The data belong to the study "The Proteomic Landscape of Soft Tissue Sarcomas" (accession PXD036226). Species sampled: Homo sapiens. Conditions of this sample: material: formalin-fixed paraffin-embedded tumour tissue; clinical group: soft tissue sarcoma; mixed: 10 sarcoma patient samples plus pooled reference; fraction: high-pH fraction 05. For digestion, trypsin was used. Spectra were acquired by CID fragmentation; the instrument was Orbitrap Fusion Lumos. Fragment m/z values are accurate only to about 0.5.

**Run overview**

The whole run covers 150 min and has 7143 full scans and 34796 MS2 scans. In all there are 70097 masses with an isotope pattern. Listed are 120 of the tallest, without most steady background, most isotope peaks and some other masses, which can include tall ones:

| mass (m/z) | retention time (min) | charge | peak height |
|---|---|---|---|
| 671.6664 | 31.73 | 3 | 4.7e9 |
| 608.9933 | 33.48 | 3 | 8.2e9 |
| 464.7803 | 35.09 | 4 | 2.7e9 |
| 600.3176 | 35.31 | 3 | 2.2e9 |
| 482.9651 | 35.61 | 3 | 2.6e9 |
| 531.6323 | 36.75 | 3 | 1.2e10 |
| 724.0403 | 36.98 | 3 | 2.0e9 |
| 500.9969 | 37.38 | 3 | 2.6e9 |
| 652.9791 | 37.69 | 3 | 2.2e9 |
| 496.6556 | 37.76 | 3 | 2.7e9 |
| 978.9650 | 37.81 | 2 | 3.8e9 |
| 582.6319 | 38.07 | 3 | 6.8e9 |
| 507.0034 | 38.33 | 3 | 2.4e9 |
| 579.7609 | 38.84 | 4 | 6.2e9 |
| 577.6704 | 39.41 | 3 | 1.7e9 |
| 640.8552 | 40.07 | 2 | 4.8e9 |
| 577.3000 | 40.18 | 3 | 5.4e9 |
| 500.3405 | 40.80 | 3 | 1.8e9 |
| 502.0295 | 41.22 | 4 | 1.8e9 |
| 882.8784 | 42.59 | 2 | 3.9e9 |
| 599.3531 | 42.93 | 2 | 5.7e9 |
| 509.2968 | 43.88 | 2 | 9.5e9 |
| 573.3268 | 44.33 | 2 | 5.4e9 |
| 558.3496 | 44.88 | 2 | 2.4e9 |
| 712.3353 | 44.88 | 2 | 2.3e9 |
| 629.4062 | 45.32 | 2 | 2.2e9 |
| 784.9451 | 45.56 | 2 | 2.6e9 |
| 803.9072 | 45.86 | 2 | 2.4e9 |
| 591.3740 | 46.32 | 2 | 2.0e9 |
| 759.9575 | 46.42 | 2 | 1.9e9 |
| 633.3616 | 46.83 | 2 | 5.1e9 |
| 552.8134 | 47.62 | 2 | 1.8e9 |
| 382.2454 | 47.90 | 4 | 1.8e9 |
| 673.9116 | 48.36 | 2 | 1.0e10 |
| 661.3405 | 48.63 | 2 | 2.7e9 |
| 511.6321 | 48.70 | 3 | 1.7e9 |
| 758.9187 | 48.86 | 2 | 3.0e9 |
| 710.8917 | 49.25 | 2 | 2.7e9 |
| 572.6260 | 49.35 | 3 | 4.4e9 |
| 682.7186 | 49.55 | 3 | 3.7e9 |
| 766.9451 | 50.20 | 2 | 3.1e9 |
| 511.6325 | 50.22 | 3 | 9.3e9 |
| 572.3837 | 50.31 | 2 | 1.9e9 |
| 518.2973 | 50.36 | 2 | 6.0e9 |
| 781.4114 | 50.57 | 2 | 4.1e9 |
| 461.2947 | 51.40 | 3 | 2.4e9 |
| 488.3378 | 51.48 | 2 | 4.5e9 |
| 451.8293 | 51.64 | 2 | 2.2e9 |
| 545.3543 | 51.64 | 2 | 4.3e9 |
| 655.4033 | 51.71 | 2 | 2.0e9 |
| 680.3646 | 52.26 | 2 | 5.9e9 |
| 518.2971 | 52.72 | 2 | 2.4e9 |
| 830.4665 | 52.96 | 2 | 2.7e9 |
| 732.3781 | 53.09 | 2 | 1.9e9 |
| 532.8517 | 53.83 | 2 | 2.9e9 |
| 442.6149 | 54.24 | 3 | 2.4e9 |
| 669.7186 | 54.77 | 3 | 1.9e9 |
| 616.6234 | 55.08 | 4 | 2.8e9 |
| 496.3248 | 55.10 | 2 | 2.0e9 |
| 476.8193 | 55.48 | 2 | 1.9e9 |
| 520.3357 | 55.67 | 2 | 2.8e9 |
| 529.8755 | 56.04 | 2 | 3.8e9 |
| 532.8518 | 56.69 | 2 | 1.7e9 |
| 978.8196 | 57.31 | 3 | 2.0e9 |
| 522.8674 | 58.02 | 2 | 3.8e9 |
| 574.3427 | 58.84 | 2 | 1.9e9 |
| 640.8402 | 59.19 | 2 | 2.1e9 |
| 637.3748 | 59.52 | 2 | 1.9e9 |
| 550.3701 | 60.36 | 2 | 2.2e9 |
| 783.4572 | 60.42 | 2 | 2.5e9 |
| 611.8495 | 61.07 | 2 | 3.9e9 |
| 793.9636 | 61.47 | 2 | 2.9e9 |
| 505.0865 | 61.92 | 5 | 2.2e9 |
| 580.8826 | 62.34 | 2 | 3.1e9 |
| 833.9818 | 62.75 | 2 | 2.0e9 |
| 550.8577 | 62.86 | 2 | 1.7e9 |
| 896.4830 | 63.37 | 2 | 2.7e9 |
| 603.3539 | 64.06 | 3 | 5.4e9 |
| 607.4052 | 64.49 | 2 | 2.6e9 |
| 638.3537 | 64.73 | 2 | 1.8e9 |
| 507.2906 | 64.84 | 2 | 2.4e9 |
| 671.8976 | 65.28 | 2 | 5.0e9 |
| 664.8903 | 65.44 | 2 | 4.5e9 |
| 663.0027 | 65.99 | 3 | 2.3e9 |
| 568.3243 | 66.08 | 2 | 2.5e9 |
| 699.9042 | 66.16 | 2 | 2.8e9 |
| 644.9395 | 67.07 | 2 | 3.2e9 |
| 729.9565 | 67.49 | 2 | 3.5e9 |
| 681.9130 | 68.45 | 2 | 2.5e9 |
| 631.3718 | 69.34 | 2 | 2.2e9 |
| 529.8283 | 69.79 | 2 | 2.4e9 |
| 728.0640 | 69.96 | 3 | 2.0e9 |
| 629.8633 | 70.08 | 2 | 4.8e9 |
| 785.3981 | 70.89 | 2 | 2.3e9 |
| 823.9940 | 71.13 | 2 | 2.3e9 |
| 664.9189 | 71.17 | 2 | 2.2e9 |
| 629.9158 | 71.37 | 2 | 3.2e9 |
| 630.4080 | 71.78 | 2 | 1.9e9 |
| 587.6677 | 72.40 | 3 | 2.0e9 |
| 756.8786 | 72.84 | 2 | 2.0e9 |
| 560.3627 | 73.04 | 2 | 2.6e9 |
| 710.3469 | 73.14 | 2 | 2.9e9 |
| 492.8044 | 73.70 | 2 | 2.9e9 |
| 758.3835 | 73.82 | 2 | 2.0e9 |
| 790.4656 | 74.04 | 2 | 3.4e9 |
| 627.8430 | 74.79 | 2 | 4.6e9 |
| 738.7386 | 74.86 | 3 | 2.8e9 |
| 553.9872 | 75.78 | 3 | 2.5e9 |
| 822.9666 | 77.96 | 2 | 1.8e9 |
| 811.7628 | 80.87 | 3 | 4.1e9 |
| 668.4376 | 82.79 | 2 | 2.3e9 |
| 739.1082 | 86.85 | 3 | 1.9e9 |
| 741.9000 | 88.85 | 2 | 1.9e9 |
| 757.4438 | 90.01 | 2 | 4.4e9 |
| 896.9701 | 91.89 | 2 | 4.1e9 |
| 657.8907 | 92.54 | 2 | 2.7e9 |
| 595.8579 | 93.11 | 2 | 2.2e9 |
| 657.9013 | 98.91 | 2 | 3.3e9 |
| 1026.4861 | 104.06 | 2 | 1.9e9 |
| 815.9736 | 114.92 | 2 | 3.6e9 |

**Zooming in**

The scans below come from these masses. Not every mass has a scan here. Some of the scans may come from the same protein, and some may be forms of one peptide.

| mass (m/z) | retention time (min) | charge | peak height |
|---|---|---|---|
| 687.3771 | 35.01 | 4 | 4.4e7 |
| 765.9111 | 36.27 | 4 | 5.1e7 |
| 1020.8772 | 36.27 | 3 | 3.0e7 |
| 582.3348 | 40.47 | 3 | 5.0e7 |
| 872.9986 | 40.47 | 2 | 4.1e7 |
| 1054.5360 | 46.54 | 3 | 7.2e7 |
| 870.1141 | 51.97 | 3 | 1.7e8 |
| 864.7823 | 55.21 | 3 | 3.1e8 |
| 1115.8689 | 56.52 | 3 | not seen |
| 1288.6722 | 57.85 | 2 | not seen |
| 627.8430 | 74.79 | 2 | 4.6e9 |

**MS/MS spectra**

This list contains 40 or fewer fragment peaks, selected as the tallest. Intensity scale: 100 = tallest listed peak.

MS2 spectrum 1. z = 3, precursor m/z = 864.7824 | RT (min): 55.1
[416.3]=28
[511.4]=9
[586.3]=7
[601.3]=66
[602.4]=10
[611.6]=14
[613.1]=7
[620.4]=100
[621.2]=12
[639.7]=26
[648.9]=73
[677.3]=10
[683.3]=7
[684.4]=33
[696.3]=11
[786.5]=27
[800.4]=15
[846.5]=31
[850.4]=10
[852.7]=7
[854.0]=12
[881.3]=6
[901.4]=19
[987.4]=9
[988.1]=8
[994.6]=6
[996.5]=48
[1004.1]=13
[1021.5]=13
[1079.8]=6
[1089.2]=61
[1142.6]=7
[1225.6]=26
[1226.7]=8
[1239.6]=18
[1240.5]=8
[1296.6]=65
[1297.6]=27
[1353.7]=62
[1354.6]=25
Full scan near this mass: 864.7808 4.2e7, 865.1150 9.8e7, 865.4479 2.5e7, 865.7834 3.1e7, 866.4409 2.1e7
ID: [+229.1629]-GEP[+15.9949]GPP[+15.9949]GPAGFAGPP[+15.9949]GADGQPGAK[+229.1629]
Confidence: 0.35
Peak labels:
y(4)	601.3
y(6)	786.5
y(7)	901.4
y(10)	1142.6
y(11)	1239.6
y(11)++	620.4
y(13)++	684.4
y(20)++	1004.1
y(22)++	1089.2
b(2)	416.3
b(4)	586.3
b(5)	683.3
b(9)	1021.5
b(11)	1225.6
b(13)	1353.7
b(13)++	677.3
b(17)++	846.5
b(20)++	996.5
b(20)-H2O++	987.4
b(9)++ or b(3)-H2O	511.4
y(12)++ or b(12)++	648.9
y(12) or b(12)	1296.6
y(4) isotope	602.4
b(11) isotope	1226.7
y(11) isotope	1240.5
b(13) isotope	1354.6

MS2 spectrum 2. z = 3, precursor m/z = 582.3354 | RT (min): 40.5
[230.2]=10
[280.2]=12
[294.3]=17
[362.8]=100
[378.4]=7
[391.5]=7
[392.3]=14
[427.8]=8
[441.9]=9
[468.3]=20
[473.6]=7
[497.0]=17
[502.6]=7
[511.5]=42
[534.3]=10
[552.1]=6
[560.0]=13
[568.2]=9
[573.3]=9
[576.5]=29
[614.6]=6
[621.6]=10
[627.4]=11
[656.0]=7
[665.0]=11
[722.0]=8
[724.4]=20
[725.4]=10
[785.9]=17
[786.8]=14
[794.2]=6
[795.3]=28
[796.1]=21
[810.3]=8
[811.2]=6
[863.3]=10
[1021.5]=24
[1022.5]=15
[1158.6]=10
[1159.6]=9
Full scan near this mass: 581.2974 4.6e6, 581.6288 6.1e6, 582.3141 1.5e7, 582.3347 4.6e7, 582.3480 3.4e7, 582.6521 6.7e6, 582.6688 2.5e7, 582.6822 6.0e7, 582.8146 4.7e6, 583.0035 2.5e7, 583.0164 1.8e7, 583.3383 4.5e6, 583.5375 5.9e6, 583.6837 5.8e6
ID: [+229.1629]-GPSGPQGPGGPPGPK[+229.1629]
Confidence: 0.90
Peak labels:
y(4)	627.4
y(5)	724.4
y(5)++	362.8
y(6)++	391.5
y(8)++	468.3
y(9)++	497.0
b(7)	810.3
b(10)	1021.5
b(10)++	511.5
b(11)++	560.0
precursor-H2O+++	576.5
y(5) isotope	725.4
b(10) isotope	1022.5

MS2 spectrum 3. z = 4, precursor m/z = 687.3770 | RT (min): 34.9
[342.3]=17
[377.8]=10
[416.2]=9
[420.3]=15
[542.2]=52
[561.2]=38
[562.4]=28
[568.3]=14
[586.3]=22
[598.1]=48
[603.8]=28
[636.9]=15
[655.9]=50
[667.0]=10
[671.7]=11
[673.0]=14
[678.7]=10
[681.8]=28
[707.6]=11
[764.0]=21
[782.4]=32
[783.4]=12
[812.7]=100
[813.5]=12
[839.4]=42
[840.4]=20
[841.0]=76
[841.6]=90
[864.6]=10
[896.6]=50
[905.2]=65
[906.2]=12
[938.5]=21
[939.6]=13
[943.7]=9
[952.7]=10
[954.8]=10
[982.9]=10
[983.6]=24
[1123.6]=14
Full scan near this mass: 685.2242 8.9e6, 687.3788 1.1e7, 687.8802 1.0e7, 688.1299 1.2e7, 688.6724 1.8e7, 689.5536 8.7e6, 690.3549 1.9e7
ID: [+229.1629]-GEP[+15.9949]GPVGVQGPP[+15.9949]GPAGEEGK[+229.1629]RGAR
Confidence: 0.70
Peak labels:
y(12)++	707.6
y(13)++	764.0
y(14)++	812.7
y(14)+++	542.2
y(15)++	841.0
y(15)+++	561.2
y(16)++	905.2
y(16)+++	603.8
y(17)++	954.8
y(17)+++	636.9
y(18)++	982.9
y(18)+++	655.9
b(2)	416.2
b(4)	586.3
b(5)++	342.3
b(6)	782.4
b(7)	839.4
b(7)++	420.3
b(8)	938.5
b(10)	1123.6
b(4)-H2O	568.3
b(6) isotope	783.4
b(7) isotope	840.4
b(8) isotope	939.6

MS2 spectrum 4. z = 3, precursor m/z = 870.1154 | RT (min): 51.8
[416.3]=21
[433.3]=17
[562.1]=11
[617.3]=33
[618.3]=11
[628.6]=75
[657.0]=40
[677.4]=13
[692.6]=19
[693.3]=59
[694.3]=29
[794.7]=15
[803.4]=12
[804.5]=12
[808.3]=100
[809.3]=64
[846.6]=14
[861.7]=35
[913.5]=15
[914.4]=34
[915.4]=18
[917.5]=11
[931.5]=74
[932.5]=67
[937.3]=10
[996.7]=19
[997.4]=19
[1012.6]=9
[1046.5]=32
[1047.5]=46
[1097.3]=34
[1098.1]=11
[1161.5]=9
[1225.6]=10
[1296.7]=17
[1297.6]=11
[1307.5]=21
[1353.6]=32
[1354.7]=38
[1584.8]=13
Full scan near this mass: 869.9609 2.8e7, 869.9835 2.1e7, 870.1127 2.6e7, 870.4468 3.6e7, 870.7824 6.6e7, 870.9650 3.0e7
ID: [+229.1629]-GEP[+15.9949]GPP[+15.9949]GPAGFAGPP[+15.9949]GADGQP[+15.9949]GAK[+229.1629]
Confidence: 0.30
Peak labels:
y(4)	617.3
y(7)	917.5
y(11)++	628.6
y(12)++	657.0
y(13)++	692.6
y(15)++	794.7
y(22)++	1097.3
y(23)++	1161.5
b(2)	416.3
b(11)	1225.6
b(12)	1296.7
b(13)	1353.6
b(13)++	677.4
b(17)++	846.6
b(20)++	996.7
y(4) isotope	618.3
b(12) isotope	1297.6

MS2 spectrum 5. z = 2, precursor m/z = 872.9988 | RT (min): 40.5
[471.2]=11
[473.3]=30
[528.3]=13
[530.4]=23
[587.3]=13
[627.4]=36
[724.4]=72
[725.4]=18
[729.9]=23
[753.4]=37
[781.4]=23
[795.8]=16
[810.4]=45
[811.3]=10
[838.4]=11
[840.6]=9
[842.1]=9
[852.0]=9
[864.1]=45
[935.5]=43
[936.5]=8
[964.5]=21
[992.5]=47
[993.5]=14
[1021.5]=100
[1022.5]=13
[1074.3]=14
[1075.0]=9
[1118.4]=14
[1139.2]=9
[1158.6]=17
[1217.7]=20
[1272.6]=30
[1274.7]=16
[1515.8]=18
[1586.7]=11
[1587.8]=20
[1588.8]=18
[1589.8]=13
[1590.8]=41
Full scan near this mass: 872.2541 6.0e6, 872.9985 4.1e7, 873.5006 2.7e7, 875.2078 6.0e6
Same neutral mass as scan 2, at another charge and at about the same time. Recurring here: that scan's b(7), b(10), y(4) and y(5).
ID: [+229.1629]-GPSGPQGPGGPPGPK[+229.1629]
Confidence: 0.99
Peak labels:
y(2)	473.3
y(3)	530.4
y(4)	627.4
y(5)	724.4
y(6)	781.4
y(7)	838.4
y(8)	935.5
y(9)	992.5
y(11)	1217.7
y(12)	1274.7
y(14)++	729.9
b(3)	471.2
b(4)	528.3
b(6)	753.4
b(7)	810.4
b(9)	964.5
b(10)	1021.5
b(11)	1118.4
b(13)	1272.6
precursor-H2O++	864.1
b(7) isotope	811.3
y(8) isotope	936.5
y(9) isotope	993.5
b(10) isotope	1022.5

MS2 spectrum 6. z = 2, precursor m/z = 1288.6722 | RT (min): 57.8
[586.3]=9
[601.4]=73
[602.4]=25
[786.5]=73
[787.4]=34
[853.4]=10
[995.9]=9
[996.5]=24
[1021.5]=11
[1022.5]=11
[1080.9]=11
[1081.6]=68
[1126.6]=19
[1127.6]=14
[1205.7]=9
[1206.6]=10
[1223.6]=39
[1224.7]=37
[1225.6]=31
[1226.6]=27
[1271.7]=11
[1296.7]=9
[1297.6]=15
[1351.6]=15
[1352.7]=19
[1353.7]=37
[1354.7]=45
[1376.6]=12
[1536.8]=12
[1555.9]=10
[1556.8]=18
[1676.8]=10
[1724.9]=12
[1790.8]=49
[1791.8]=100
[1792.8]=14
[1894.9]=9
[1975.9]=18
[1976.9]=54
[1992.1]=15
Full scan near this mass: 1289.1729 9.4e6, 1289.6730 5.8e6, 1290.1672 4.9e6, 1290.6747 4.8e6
ID: [+229.1629]-GEP[+15.9949]GPP[+15.9949]GPAGFAGPPGADGQPGAK[+229.1629]
Confidence: 0.35
Peak labels:
y(4)	601.4
y(6)	786.5
y(10)	1126.6
y(11)	1223.6
y(13)	1351.6
y(15)	1555.9
y(20)++	995.9
y(22)++	1080.9
b(4)	586.3
b(7)	853.4
b(9)	1021.5
b(12)	1296.7
b(13)	1353.7
b(18)	1790.8
b(20)	1975.9
y(11)-H2O	1205.7
y(11)-NH3	1206.6
y(4) isotope	602.4
y(6) isotope	787.4
y(10) isotope	1127.6
y(11) isotope	1224.7

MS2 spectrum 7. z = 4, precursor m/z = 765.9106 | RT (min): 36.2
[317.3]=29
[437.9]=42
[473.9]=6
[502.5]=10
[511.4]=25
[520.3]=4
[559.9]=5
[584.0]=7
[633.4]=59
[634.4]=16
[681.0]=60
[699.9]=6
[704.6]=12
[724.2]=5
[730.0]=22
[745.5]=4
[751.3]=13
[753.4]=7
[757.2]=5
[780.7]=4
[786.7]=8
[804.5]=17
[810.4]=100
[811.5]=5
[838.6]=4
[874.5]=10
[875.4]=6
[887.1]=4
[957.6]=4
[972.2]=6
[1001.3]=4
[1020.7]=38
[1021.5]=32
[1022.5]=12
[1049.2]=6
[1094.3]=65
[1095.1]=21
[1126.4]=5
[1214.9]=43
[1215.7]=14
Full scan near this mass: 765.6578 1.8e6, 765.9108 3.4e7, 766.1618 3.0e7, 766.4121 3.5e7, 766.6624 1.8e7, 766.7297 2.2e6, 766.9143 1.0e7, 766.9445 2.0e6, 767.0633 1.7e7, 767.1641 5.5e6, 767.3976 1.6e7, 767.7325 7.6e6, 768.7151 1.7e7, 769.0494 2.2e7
Relative to scan 2, the neutral mass is about 1315.63 Da heavier. Shared peaks include scan 2's b(7) and b(10)++. Shifted by that mass, divided by the ion's charge: scan 2's y(5)++ to 1020.7 (y(17)++ here), y(6)++ to 1049.2 (y(18)++ here).
ID: [+229.1629]-GPSGPQGPGGPP[+15.9949]GPK[+229.1629]GNSGEP[+15.9949]GAP[+15.9949]GSK[+229.1629]
Confidence: 0.65
Peak labels:
y(3)	520.3
y(4)	633.4
y(4)++	317.3
y(5)	704.6
y(7)	874.5
y(7)++	437.9
y(8)++	502.5
y(13)++	838.6
y(14)++	887.1
y(16)++	972.2
y(17)++	1020.7
y(17)+++	681.0
y(18)++	1049.2
y(18)+++	699.9
y(20)+++	751.3
b(6)	753.4
b(7)	810.4
b(10)++	511.4
b(17)++	957.6
b(18)++	1001.3
b(20)++	1094.3
b(23)++	1214.9
y(4) isotope	634.4
b(7) isotope	811.5
y(7) isotope	875.4

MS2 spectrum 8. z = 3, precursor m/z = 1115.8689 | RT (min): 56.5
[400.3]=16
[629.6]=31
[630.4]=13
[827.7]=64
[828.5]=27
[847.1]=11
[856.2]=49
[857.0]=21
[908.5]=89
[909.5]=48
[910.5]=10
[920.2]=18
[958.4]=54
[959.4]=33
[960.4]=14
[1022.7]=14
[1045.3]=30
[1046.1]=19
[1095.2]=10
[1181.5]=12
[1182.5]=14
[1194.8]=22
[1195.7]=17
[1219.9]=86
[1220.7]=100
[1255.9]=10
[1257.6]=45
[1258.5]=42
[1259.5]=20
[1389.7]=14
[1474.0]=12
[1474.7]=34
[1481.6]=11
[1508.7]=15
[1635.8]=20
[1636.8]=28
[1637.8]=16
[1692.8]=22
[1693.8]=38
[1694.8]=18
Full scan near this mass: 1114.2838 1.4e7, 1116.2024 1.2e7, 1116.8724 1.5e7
ID: [+229.1629]-GLP[+15.9949]GPP[+15.9949]GAP[+15.9949]GPQGFQGPP[+15.9949]GEP[+15.9949]GEP[+15.9949]GASGPM[+15.9949]GPR
Confidence: 0.30
Peak labels:
y(10)	958.4
y(13)	1257.6
y(13)++	629.6
y(17)++	827.7
y(18)++	856.2
y(19)++	920.2
y(25)++	1219.9
y(31)++	1474.0
b(2)	400.3
b(8)	908.5
b(15)	1635.8
b(16)	1692.8
b(20)++	1045.3
b(23)++	1194.8
b(16)++ or y(18)-H2O++	847.1
b(8) isotope	909.5
y(10) isotope	959.4
y(13) isotope	1258.5

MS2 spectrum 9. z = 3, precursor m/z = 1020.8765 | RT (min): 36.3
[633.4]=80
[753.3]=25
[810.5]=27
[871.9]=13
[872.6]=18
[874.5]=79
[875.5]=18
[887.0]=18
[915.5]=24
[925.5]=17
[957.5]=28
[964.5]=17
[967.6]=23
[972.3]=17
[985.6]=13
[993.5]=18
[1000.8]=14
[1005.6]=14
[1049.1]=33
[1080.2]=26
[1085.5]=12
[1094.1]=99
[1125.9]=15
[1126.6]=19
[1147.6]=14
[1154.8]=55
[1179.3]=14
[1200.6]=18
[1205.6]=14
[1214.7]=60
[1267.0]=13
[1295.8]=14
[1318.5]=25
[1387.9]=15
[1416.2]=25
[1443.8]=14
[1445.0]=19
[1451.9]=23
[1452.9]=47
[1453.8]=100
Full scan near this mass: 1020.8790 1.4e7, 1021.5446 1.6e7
Relative to scan 2, this peptide measures about 1315.62 Da heavier. Recurring here: scan 2's b(7). Shifted by that mass, divided by the ion's charge: that scan's y(6)++ to 1049.1 (y(18)++ here), y(9)++ to 1154.8 (y(21)++ here).
ID: [+229.1629]-GPSGPQGPGGPP[+15.9949]GPK[+229.1629]GNSGEP[+15.9949]GAP[+15.9949]GSK[+229.1629]
Confidence: 0.65
Competing matches: [+229.1629]-GPSGPQGP[+15.9949]GGPPGPK[+229.1629]GNSGEP[+15.9949]GAP[+15.9949]GSK[+229.1629] [0.05]
Peak labels under the best match:
y(4)	633.4
y(7)	874.5
y(10)	1147.6
y(12)	1318.5
y(14)++	887.0
y(15)++	915.5
y(16)++	972.3
y(18)++	1049.1
y(21)++	1154.8
y(23)++	1267.0
y(24)++	1295.8
y(26)++	1387.9
y(26)+++	925.5
b(6)	753.3
b(7)	810.5
b(9)	964.5
b(15)++	871.9
b(17)++	957.5
b(20)++	1094.1
b(22)++	1179.3
b(23)++	1214.7
a(10)	993.5
y(7) isotope	875.5

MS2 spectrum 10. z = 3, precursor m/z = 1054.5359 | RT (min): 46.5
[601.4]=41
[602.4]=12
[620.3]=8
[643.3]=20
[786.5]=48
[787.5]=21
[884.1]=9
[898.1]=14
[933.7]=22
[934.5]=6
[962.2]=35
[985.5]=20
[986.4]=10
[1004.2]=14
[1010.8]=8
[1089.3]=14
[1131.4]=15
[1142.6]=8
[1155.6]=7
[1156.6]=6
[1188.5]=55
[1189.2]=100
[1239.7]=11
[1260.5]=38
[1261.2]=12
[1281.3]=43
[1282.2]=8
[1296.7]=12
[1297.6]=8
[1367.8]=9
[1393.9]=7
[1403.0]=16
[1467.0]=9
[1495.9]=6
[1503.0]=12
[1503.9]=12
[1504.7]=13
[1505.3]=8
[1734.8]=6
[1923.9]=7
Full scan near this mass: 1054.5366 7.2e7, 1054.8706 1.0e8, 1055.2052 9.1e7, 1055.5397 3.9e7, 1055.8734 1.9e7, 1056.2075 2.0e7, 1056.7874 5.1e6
ID: [+229.1629]-GAP[+15.9949]GDRGEP[+15.9949]GPP[+15.9949]GPAGFAGPP[+15.9949]GADGQPGAK[+229.1629]
Confidence: 0.35
Peak labels:
y(4)	601.4
y(6)	786.5
y(10)	1142.6
y(11)	1239.7
y(11)++	620.3
y(12)	1296.7
y(13)	1367.8
y(20)++	1004.2
y(22)++	1089.3
y(25)++	1260.5
y(28)++	1403.0
b(5)	643.3
b(8)	985.5
b(10)	1155.6
b(18)++	933.7
b(19)++	962.2
b(20)++	1010.8
b(23)++	1131.4
b(24)++	1188.5
b(26)++	1281.3
b(17)++ or y(27)+++	898.1
y(4) isotope	602.4
y(6) isotope	787.5
b(8) isotope	986.4
b(10) isotope	1156.6
y(12) isotope	1297.6

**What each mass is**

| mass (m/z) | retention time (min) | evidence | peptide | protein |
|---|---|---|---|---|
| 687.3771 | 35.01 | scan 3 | [+229.1629]-GEP[+15.9949]GPVGVQGPP[+15.9949]GPAGEEGK[+229.1629]RGAR (uncertain) | COL1A1, if the peptide is right |
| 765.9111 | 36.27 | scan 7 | [+229.1629]-GPSGPQGPGGPP[+15.9949]GPK[+229.1629]GNSGEP[+15.9949]GAP[+15.9949]GSK[+229.1629] (uncertain) | COL1A1, if the peptide is right |
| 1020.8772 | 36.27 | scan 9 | [+229.1629]-GPSGPQGPGGPP[+15.9949]GPK[+229.1629]GNSGEP[+15.9949]GAP[+15.9949]GSK[+229.1629] (uncertain) | COL1A1, if the peptide is right |
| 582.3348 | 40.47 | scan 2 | [+229.1629]-GPSGPQGPGGPPGPK[+229.1629] | COL1A1 |
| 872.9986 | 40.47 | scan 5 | [+229.1629]-GPSGPQGPGGPPGPK[+229.1629] | COL1A1 |
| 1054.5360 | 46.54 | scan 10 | [+229.1629]-GAP[+15.9949]GDRGEP[+15.9949]GPP[+15.9949]GPAGFAGPP[+15.9949]GADGQPGAK[+229.1629] (only a guess) | COL1A1, if the peptide is right |
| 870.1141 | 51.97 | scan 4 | [+229.1629]-GEP[+15.9949]GPP[+15.9949]GPAGFAGPP[+15.9949]GADGQP[+15.9949]GAK[+229.1629] (only a guess) | COL1A1, if the peptide is right |
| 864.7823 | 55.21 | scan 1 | [+229.1629]-GEP[+15.9949]GPP[+15.9949]GPAGFAGPP[+15.9949]GADGQPGAK[+229.1629] (only a guess) | COL1A1, if the peptide is right |
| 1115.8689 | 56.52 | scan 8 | [+229.1629]-GLP[+15.9949]GPP[+15.9949]GAP[+15.9949]GPQGFQGPP[+15.9949]GEP[+15.9949]GEP[+15.9949]GASGPM[+15.9949]GPR (only a guess) | COL1A1, if the peptide is right |
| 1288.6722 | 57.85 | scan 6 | [+229.1629]-GEP[+15.9949]GPP[+15.9949]GPAGFAGPPGADGQPGAK[+229.1629] (only a guess) | COL1A1, if the peptide is right |
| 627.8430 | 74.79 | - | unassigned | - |